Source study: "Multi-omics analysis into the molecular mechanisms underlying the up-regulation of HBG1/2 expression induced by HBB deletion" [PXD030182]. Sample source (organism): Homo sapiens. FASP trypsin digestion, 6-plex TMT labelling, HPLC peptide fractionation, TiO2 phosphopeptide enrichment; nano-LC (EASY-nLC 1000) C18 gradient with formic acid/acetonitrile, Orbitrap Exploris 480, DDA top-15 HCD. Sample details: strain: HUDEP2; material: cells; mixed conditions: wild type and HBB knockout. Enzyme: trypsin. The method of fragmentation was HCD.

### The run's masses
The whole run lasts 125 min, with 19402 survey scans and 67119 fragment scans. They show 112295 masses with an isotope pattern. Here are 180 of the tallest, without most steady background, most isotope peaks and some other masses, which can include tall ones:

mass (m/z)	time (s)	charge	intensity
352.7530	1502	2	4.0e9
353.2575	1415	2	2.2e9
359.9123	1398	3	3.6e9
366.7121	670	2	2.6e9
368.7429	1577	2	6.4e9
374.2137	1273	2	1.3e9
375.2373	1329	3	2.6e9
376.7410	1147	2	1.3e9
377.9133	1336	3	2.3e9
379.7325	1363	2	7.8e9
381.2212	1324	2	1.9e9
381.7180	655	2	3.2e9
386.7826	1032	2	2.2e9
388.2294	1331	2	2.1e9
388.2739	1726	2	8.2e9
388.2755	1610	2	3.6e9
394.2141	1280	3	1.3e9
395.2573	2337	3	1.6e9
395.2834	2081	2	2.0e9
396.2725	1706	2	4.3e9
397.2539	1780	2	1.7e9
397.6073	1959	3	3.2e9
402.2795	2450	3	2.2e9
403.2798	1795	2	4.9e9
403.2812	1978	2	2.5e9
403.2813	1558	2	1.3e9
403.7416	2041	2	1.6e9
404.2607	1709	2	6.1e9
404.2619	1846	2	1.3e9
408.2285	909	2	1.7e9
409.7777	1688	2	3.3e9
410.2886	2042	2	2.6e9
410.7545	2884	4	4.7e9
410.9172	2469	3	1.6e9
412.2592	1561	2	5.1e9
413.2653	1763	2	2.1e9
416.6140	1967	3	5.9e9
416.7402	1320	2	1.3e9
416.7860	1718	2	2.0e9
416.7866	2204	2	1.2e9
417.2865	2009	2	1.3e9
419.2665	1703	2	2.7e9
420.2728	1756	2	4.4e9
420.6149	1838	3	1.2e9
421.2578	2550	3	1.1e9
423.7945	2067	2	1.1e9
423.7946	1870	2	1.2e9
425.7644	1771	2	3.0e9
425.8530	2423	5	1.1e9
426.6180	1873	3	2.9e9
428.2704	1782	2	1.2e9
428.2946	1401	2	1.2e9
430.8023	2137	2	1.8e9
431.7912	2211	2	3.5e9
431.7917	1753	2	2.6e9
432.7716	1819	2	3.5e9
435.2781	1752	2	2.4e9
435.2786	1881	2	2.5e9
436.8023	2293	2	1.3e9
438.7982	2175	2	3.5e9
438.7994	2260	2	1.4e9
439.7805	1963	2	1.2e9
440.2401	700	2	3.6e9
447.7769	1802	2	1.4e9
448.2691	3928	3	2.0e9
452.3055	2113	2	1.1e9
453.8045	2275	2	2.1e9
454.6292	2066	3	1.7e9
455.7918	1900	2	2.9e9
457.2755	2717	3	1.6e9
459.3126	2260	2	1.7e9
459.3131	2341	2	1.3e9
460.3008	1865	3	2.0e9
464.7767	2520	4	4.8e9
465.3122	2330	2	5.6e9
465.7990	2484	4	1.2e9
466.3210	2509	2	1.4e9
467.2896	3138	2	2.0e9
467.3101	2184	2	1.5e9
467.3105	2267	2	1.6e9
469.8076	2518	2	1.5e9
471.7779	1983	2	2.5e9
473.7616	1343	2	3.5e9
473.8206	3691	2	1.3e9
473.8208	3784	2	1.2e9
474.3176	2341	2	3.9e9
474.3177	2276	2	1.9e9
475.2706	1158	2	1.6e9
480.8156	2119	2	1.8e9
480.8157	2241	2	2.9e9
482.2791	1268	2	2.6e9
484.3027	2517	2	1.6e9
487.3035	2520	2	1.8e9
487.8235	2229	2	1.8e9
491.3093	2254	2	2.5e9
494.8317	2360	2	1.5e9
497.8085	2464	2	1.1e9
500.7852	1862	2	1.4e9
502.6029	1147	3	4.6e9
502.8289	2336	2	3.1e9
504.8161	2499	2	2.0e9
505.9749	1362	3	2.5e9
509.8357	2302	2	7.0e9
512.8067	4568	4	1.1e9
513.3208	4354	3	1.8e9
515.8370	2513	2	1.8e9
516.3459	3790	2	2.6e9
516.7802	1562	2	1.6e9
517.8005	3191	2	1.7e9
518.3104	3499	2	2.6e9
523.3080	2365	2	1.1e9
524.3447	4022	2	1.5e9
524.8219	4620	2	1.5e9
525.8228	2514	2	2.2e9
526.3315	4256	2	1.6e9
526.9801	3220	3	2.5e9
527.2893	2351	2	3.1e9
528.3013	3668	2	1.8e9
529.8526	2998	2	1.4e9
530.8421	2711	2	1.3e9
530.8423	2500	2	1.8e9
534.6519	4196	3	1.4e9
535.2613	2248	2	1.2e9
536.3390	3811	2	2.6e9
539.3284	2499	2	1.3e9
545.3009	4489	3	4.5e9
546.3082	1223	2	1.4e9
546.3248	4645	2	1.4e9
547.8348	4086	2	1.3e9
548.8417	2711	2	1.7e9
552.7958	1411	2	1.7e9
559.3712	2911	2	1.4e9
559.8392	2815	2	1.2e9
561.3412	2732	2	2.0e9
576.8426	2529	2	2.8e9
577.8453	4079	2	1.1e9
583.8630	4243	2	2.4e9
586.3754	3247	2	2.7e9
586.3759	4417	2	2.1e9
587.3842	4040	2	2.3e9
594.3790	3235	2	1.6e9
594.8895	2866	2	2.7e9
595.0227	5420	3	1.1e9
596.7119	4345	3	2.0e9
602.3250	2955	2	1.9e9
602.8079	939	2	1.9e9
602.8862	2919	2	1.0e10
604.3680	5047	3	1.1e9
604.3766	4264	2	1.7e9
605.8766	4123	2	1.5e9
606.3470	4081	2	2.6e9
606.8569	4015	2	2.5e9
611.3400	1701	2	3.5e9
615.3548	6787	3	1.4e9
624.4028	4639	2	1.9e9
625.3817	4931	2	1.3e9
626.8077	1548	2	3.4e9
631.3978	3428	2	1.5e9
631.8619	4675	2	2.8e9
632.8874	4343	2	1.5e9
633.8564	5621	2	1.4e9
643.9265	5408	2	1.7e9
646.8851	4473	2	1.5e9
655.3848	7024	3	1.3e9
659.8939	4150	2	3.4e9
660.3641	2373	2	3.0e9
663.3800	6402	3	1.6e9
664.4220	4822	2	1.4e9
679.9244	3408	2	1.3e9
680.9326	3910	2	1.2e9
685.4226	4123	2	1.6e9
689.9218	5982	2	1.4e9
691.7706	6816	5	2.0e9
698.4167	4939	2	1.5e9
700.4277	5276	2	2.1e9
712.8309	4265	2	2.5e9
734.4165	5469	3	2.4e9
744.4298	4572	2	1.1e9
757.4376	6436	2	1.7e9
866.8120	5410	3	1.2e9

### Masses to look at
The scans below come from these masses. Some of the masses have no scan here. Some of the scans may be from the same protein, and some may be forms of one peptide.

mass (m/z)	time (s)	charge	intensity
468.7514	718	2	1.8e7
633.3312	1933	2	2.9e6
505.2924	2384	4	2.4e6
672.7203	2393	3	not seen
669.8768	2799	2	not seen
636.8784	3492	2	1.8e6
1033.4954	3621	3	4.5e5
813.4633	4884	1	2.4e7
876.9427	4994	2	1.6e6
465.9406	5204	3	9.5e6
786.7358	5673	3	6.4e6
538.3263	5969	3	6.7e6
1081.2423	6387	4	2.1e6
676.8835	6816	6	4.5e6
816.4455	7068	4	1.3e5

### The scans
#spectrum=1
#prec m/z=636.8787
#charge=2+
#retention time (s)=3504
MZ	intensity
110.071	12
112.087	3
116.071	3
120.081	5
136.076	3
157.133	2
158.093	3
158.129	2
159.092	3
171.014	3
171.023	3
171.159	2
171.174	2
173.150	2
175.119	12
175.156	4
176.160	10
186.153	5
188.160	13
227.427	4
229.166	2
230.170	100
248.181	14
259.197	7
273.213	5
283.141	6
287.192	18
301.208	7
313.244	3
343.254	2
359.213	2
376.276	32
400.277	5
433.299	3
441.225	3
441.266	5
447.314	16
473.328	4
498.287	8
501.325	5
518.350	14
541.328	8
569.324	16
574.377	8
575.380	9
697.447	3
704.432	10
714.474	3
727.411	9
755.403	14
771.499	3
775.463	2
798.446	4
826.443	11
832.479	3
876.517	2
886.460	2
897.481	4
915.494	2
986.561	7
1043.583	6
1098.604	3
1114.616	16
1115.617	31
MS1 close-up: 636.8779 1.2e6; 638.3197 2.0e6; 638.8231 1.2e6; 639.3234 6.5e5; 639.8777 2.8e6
Matches:
1) [+229.1629]-GPGQDRGK[+229.1629], probability 0.45
2) anything else, probability 0.55
Protein: Regulator of nonsense transcripts 3A (UPF3A, Q9H1J1), if the peptide is right
Annotated peaks:
376.276	y1
433.299	y2
704.432	y4
832.479	y5
986.561	y7
287.192	b1
441.266	b3
569.324	b4
897.481	b7
259.197	a1
541.328	a4
112.087	immonium R-NH3
230.170	whole tag

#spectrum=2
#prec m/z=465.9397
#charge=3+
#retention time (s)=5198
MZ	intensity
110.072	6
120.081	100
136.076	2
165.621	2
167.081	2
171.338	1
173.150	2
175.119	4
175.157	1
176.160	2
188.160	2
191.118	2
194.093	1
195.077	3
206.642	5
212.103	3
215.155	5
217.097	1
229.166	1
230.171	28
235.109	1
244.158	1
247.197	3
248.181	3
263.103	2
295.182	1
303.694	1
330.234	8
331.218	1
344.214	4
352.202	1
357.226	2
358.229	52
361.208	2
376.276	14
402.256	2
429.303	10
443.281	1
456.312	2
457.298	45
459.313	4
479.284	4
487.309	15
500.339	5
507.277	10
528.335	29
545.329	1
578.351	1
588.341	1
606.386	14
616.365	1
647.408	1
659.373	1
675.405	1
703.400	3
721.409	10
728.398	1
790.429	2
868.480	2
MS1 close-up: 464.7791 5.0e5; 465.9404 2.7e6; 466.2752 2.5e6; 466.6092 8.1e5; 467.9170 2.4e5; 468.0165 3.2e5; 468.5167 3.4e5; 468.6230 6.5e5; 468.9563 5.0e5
Matches:
1) [+229.1629]-QVAFDFT[-18.0106]K[+229.1629], probability 0.90
Protein: Phosphatidylinositol-binding clathrin assembly protein (PICALM, Q13492)
Annotated peaks:
376.276	y1
459.313	y2
606.386	y3
303.694	y3 2+
721.409	y4
361.208	y4 2+
868.480	y5
358.229	b1
457.298	b2
528.335	b3
675.405	b4
790.429	b5
295.182	y3-NH3 2+
703.400	y4-H2O
352.202	y4-H2O 2+
330.234	a1
429.303	a2
500.339	a3
647.408	a4
235.109	FD-CO internal
263.103	FD internal
120.081	immonium F
230.171	whole tag

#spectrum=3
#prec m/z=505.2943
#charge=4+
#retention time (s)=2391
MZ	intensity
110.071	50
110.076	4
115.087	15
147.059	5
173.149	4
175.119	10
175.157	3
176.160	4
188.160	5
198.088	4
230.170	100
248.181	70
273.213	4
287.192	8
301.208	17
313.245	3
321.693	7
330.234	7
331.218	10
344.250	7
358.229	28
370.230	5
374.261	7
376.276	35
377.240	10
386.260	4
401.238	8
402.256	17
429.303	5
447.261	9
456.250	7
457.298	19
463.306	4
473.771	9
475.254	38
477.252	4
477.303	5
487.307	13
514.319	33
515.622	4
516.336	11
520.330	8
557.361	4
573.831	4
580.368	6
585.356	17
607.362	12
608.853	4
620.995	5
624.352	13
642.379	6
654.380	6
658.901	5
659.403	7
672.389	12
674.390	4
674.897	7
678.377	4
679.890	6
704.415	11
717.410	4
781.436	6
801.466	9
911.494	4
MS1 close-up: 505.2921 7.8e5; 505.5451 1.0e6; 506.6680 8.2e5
Matches:
1) [+229.1629]-AC[+71.0371]PQSAK[+229.1629]PPSGSK[+229.1629] selected as M+2, probability 0.90
Protein: Bromo adjacent homology domain-containing 1 protein (BAHD1, Q8TBE0)
Annotated peaks:
376.276	y1
463.306	y2
520.330	y3
607.362	y4
704.415	y5
801.466	y6
401.238	y6 2+
658.901	y9 2+
301.208	b1
475.254	b2
273.213	a1
447.261	a2
516.336	SAK[+229.1629] internal
230.170	whole tag
659.403	y9 2+ isotope

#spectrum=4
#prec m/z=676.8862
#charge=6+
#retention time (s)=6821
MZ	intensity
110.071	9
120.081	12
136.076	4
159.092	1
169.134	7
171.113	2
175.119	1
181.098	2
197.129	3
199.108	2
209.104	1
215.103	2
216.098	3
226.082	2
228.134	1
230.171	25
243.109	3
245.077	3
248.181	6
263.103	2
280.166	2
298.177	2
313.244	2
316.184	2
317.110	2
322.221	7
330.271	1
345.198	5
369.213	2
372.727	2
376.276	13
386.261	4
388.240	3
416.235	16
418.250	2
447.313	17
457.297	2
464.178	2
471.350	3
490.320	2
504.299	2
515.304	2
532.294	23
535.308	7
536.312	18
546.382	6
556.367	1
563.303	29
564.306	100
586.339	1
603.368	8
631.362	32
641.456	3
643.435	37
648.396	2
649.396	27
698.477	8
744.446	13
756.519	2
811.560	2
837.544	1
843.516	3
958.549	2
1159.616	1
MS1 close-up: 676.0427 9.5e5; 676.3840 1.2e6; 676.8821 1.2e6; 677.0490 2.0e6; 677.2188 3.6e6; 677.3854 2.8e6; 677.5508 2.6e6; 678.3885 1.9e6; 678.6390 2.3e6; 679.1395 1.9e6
Matches:
1) [+229.1629]-STNVIVDSGGFDELGGLLK[+229.1629]PTVASQNQNLPVAK[+229.1629], probability 0.90
Protein: Phosphatidylinositol-binding clathrin assembly protein (PICALM, Q13492)
Annotated peaks:
376.276	y1
447.313	y2
546.382	y3
643.435	y4
322.221	y4 2+
756.519	y5
418.250	b2
532.294	b3
631.362	b4
744.446	b5
843.516	b6
958.549	b7
1159.616	b10
504.299	a3
603.368	a4
228.134	LGG internal
280.166	PTV-H2O internal
298.177	PTV internal
317.110	DSGG internal
369.213	PTVA internal
556.367	K[+229.1629]PT internal
641.456	GLLK[+229.1629] internal
120.081	immonium F
230.171	whole tag

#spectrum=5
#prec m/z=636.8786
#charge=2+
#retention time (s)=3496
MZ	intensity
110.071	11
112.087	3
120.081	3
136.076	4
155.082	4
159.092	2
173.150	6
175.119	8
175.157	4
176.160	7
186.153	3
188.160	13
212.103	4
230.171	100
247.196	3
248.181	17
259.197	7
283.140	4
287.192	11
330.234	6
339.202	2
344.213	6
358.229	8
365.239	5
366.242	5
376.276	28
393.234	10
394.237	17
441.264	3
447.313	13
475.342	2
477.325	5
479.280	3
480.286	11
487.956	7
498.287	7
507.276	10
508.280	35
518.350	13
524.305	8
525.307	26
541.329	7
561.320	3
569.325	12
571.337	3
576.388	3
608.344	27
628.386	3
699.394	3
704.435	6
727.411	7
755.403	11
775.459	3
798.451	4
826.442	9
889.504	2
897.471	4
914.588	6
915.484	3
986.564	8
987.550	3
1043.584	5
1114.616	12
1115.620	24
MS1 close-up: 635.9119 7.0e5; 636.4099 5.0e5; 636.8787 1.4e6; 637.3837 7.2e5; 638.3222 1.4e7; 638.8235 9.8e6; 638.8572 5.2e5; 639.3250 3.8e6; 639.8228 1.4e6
Matches:
1) [+229.1629]-GPGQDRGK[+229.1629], probability 0.55
2) anything else, probability 0.45
Protein: Regulator of nonsense transcripts 3A (UPF3A, Q9H1J1), if the peptide is right
Annotated peaks:
376.276	y1
704.435	y4
889.504	y6
986.564	y7
287.192	b1
441.264	b3
569.325	b4
897.471	b7
259.197	a1
541.329	a4
112.087	immonium R-NH3
230.171	whole tag

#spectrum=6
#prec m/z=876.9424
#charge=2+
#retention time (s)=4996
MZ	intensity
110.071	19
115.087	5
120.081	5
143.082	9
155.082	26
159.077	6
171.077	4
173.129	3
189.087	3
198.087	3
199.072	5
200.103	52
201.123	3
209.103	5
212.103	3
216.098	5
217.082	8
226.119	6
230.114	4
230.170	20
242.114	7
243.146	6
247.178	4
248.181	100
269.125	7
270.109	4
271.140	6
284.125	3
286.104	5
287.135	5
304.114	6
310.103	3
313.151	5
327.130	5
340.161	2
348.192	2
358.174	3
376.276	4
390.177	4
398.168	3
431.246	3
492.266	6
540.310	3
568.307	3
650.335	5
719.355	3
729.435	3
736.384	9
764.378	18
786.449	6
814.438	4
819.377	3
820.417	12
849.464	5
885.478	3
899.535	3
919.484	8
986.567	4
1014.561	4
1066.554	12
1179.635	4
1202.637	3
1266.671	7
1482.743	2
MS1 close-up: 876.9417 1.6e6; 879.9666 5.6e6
Matches: none found

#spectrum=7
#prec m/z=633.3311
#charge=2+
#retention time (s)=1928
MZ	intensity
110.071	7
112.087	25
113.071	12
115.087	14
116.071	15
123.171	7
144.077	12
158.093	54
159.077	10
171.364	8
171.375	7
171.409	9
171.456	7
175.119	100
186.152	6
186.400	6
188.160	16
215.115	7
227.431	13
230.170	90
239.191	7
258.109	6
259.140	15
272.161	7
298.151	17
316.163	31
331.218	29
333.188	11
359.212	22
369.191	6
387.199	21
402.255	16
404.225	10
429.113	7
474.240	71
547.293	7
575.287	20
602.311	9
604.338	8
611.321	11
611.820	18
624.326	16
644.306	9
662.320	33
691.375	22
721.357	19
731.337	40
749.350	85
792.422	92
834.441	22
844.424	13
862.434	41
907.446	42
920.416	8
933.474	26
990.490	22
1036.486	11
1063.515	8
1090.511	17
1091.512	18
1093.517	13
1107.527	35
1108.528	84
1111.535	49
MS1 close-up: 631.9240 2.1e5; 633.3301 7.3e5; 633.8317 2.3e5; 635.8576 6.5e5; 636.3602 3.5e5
Matches:
1) [+229.1629]-EDTSSLAGTR, probability 0.99
Protein: Bromo adjacent homology domain-containing 1 protein (BAHD1, Q8TBE0)
Annotated peaks:
175.119	y1
333.188	y3
404.225	y4
604.338	y6
691.375	y7
792.422	y8
907.446	y9
359.212	b1
474.240	b2
575.287	b3
662.320	b4
749.350	b5
862.434	b6
933.474	b7
990.490	b8
158.093	y1-NH3
259.140	y2-NH3
316.163	y3-NH3
387.199	y4-NH3
644.306	b4-H2O
731.337	b5-H2O
844.424	b6-H2O
331.218	a1
547.293	a3
721.357	a5
834.441	a6
624.326	p-H2O 2+
159.077	GT internal
272.161	SLA internal
112.087	immonium R-NH3
230.170	whole tag

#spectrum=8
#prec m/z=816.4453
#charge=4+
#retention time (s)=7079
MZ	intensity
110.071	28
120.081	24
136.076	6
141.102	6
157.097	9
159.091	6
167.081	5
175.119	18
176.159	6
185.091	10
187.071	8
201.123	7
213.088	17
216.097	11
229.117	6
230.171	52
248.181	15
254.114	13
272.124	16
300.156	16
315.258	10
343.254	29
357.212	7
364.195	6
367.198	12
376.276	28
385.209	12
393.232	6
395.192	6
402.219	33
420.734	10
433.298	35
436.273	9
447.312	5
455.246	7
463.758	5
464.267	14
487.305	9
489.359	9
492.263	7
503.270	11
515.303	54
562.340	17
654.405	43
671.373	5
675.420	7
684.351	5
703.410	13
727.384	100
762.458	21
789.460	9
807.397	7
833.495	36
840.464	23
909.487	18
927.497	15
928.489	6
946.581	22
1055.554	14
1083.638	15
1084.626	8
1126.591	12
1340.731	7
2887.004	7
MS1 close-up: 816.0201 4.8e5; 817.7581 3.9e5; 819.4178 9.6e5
Matches:
1) [+229.1629]-GDIPDLSQAPSSLLDALEQHLASLEGK[+229.1629], probability 0.99
Protein: Phosphatidylinositol-binding clathrin assembly protein (PICALM, Q13492)
Annotated peaks:
376.276	y1
433.298	y2
562.340	y3
675.420	y4
762.458	y5
833.495	y6
946.581	y7
1083.638	y8
1340.731	y10
402.219	b2
515.303	b3
727.384	b5
840.464	b6
927.497	b7
1055.554	b8
1126.591	b9
909.487	b7-H2O
487.305	a3
157.097	PS-CO internal
167.081	PS-H2O internal
185.091	PS internal
187.071	DA internal
201.123	LS internal
213.088	PD internal
216.097	SQ internal
229.117	DI internal
254.114	PSS-H2O internal
272.124	PSS internal
300.156	LDA internal
385.209	PSSL internal
110.071	immonium H
230.171	whole tag

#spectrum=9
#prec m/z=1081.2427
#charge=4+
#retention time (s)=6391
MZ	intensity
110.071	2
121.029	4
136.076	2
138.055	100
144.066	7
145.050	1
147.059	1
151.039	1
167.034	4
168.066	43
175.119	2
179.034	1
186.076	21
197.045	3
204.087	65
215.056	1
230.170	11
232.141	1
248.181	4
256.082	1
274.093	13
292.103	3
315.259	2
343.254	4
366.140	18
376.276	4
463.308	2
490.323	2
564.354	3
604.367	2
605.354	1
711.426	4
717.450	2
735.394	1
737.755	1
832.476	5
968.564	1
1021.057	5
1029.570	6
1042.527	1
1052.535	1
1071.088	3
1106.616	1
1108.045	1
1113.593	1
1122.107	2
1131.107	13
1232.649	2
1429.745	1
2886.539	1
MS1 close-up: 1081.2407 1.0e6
Matches:
1) [+229.1629]-IFNIDSGNGSIFTSK[+229.1629] carrying about 2264 Da of N-glycan of unsettled composition, probability 0.90
Protein: Cadherin-6 (CDH6, P55285)
Annotated peaks:
376.276	y1
463.308	y2
564.354	y3
711.426	y4
968.564	y7
343.254	b1
490.323	b2
604.367	b3
717.450	b4
832.476	b5
315.259	a1
138.055	HexNAc fragment oxonium
144.066	HexNAc fragment oxonium
168.066	HexNAc-2H2O oxonium
186.076	HexNAc-H2O oxonium
204.087	HexNAc oxonium
366.140	HexHexNAc oxonium
1029.570	Y0 2+
1131.107	Y1 2+
1232.649	Y2 2+
230.170	whole tag

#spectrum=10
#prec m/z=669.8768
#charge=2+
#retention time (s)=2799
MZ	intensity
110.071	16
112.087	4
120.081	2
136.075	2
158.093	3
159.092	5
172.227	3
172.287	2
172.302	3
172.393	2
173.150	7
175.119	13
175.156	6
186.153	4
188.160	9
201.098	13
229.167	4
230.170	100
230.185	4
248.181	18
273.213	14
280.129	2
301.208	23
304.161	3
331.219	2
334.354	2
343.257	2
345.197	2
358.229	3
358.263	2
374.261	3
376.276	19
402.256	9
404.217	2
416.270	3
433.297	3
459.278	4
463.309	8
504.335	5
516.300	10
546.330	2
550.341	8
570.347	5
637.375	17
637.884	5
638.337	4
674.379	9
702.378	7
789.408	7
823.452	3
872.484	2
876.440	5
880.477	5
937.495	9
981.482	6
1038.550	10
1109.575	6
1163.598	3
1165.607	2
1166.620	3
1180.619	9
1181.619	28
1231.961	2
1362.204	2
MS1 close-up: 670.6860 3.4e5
Matches:
1) [+229.1629]-ATGGWSSSK[+229.1629], probability 0.99
Protein: Bromo adjacent homology domain-containing 1 protein (BAHD1, Q8TBE0)
Annotated peaks:
376.276	y1
463.309	y2
550.341	y3
637.375	y4
823.452	y5
880.477	y6
937.495	y7
1038.550	y8
301.208	b1
402.256	b2
459.278	b3
516.300	b4
702.378	b5
789.408	b6
876.440	b7
358.263	y1-H2O
273.213	a1
374.261	a2
674.379	a5
159.092	immonium W
230.170	whole tag

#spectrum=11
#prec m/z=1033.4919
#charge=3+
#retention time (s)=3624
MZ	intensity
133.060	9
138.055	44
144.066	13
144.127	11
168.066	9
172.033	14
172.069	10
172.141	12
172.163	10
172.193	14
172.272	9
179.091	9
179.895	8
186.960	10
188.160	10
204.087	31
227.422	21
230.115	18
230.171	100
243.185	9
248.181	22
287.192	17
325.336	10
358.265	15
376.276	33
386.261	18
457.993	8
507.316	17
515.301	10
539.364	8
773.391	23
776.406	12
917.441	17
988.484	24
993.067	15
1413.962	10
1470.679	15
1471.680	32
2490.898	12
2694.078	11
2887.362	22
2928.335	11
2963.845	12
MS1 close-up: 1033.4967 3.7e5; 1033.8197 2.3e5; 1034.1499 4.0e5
Matches:
1) [+229.1629]-GVEEEGSAPAGC[+71.0371]GFRPASSENEEMK[+229.1629] selected as M+1, probability 0.85
2) anything else, probability 0.15
Protein: Inositol hexakisphosphate and diphosphoinositol-pentakisphosphate kinase 1 (PPIP5K1, Q6PFW1)
Annotated peaks:
376.276	y1
507.316	y2
287.192	b1
386.261	b2
515.301	b3
773.391	b5
917.441	b7
988.484	b8
358.265	a2
230.171	whole tag

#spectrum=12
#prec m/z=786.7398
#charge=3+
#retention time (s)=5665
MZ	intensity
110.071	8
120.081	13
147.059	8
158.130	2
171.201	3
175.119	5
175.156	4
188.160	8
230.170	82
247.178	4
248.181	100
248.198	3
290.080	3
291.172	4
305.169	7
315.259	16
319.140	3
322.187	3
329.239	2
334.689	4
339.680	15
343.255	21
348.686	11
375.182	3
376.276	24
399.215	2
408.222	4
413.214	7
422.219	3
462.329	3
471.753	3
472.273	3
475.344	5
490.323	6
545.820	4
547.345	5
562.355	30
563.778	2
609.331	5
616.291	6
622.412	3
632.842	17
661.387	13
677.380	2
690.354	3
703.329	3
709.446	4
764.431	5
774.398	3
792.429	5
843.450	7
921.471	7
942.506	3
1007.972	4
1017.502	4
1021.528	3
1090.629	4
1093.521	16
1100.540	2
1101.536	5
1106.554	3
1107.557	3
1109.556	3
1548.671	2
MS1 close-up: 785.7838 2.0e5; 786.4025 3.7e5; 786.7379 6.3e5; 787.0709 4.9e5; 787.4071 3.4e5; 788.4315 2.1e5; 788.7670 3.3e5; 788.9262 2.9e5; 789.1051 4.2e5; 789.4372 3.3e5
Matches:
1) [+229.1629]-ANGHSFVC[+71.0371]DVN[+0.9840]GFSFVK[+229.1629], probability 0.80
2) [+229.1629]-ANGHSFVC[+71.0371]DVNGFSFVK[+229.1629] selected as M+1, probability 0.10
Protein: Inositol hexakisphosphate and diphosphoinositol-pentakisphosphate kinase 1 (PPIP5K1, Q6PFW1)
Annotated peaks (best match):
376.276	y1
475.344	y2
622.412	y3
709.446	y4
472.273	b3
609.331	b4
305.169	b4 2+
348.686	b5 2+
422.219	b6 2+
942.506	b7
471.753	b7 2+
616.291	b9 2+
339.680	b5-H2O 2+
413.214	b6-H2O 2+
110.071	immonium H
120.081	immonium F
230.170	whole tag

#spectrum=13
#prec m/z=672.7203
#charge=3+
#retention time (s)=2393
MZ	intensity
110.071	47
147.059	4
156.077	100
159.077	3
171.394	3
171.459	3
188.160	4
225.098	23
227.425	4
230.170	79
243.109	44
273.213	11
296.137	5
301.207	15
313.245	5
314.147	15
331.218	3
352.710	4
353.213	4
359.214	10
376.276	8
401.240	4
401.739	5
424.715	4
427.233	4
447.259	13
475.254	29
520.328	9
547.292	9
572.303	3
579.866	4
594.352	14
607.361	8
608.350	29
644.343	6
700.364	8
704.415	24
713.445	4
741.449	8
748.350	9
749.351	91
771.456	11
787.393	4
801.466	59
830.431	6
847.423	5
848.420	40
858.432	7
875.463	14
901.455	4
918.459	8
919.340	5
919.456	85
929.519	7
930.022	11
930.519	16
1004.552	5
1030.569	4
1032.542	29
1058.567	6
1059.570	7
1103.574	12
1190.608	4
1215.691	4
Matches:
1) [+229.1629]-AC[+71.0371]PQSAK[+229.1629]PPSGSK[+229.1629], probability 0.90
Protein: Bromo adjacent homology domain-containing 1 protein (BAHD1, Q8TBE0)
Annotated peaks:
376.276	y1
520.328	y3
607.361	y4
704.415	y5
352.710	y5 2+
801.466	y6
401.240	y6 2+
579.866	y7 2+
771.456	y11 2+
301.207	b1
475.254	b2
572.303	b3
700.364	b4
787.393	b5
858.432	b6
1215.691	b7
608.350	b7 2+
273.213	a1
447.259	a2
741.449	PQSAK[+229.1629] internal
230.170	whole tag

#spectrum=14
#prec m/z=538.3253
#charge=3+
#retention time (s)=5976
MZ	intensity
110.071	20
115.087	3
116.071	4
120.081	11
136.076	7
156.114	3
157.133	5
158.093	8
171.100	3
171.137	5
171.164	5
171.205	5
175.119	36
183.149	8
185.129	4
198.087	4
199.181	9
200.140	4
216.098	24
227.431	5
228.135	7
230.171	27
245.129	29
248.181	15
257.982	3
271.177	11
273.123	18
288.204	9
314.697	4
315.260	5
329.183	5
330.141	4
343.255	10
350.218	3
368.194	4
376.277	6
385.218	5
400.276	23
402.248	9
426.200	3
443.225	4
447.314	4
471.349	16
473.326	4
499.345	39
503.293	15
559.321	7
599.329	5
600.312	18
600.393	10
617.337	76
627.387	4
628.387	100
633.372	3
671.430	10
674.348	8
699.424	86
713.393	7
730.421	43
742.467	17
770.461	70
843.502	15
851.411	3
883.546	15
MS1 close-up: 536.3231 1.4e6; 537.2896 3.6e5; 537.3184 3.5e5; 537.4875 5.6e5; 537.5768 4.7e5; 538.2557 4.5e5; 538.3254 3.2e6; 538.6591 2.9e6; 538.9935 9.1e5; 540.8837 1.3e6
Matches:
1) [+229.1629]-LGVEAALINTNLR, probability 0.99
Protein: Long-chain fatty acid transport protein 4 (SLC27A4, Q6P1M0)
Annotated peaks:
175.119	y1
288.204	y2
402.248	y3
503.293	y4
617.337	y5
730.421	y6
843.502	y7
343.255	b1
400.276	b2
499.345	b3
628.387	b4
699.424	b5
770.461	b6
883.546	b7
158.093	y1-NH3
271.177	y2-NH3
385.218	y3-NH3
599.329	y5-H2O
600.312	y5-NH3
713.393	y6-NH3
315.260	a1
471.349	a3
600.393	a4
671.430	a5
742.467	a6
157.133	AL-CO internal
185.129	AL internal
198.087	NT-H2O internal
200.140	IN-CO internal
216.098	NT internal
228.135	IN internal
329.183	INT internal
330.141	NTN internal
443.225	INTN internal
230.171	whole tag

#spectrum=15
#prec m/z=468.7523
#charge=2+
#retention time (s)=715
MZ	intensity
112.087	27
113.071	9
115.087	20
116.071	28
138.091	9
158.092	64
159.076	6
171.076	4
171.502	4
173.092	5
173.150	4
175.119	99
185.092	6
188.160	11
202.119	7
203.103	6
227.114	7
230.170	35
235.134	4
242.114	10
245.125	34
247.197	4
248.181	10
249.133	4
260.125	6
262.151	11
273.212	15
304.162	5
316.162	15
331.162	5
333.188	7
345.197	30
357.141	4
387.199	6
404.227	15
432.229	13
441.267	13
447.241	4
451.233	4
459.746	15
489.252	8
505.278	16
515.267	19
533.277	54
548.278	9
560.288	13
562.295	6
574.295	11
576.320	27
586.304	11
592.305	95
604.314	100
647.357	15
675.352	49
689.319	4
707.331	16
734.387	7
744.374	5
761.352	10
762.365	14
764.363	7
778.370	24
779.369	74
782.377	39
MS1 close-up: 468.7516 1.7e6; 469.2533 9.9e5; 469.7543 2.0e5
Matches:
1) [+229.1629]-DSTAASR, probability 0.99
Protein: Phosphatidylinositol-binding clathrin assembly protein (PICALM, Q13492) (or a close relative)
Annotated peaks:
175.119	y1
262.151	y2
333.188	y3
404.227	y4
505.278	y5
592.305	y6
345.197	b1
432.229	b2
533.277	b3
604.314	b4
675.352	b5
158.092	y1-NH3
245.125	y2-NH3
316.162	y3-NH3
387.199	y4-NH3
574.295	y6-H2O
515.267	b3-H2O
586.304	b4-H2O
744.374	b6-H2O
576.320	a4
647.357	a5
459.746	p-H2O 2+
159.076	AS internal
173.092	TA internal
242.114	STA-H2O internal
260.125	STA internal
331.162	STAA internal
112.087	immonium R-NH3
230.170	whole tag

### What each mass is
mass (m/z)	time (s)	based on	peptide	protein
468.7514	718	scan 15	[+229.1629]-DSTAASR	PICALM (or a close relative)
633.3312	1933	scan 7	[+229.1629]-EDTSSLAGTR	BAHD1
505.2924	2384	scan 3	[+229.1629]-AC[+71.0371]PQSAK[+229.1629]PPSGSK[+229.1629] selected as M+2	BAHD1
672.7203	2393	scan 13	[+229.1629]-AC[+71.0371]PQSAK[+229.1629]PPSGSK[+229.1629]	BAHD1
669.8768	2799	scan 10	[+229.1629]-ATGGWSSSK[+229.1629]	BAHD1
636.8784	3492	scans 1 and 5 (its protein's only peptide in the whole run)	[+229.1629]-GPGQDRGK[+229.1629] (uncertain)	UPF3A, if the peptide is right (rests on one peptide)
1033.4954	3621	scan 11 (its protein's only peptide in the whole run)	[+229.1629]-GVEEEGSAPAGC[+71.0371]GFRPASSENEEMK[+229.1629] selected as M+1	PPIP5K1 (rests on one peptide)
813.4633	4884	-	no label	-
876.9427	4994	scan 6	no label	-
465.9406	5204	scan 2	[+229.1629]-QVAFDFT[-18.0106]K[+229.1629]	PICALM
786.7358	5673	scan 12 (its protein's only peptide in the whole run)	[+229.1629]-ANGHSFVC[+71.0371]DVN[+0.9840]GFSFVK[+229.1629] (uncertain)	PPIP5K1 (rests on one peptide)
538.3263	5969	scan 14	[+229.1629]-LGVEAALINTNLR	SLC27A4
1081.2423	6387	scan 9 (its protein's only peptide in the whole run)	[+229.1629]-IFNIDSGNGSIFTSK[+229.1629] with an N-glycan of about 2264 Da, composition not settled	CDH6 (rests on one peptide)
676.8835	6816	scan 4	[+229.1629]-STNVIVDSGGFDELGGLLK[+229.1629]PTVASQNQNLPVAK[+229.1629]	PICALM
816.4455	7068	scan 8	[+229.1629]-GDIPDLSQAPSSLLDALEQHLASLEGK[+229.1629]	PICALM

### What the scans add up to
- Scans 2, 4, 8 and 15: 4 peptides of Phosphatidylinositol-binding clathrin assembly protein (PICALM, Q13492). These scans cover residues 140-147, 262-288, 292-298 and 497-529 of its 652 residues. 1 of the peptides could also come from a close relative.
- Scans 3, 7, 10 and 13: 3 peptides of Bromo adjacent homology domain-containing 1 protein (BAHD1, Q8TBE0). These scans cover residues 135-144, 160-168 and 534-546 of its 780 residues.
- Scans 11 and 12: 2 peptides of Inositol hexakisphosphate and diphosphoinositol-pentakisphosphate kinase 1 (PPIP5K1, Q6PFW1). These scans cover residues 324-340 and 915-939 of its 1433 residues.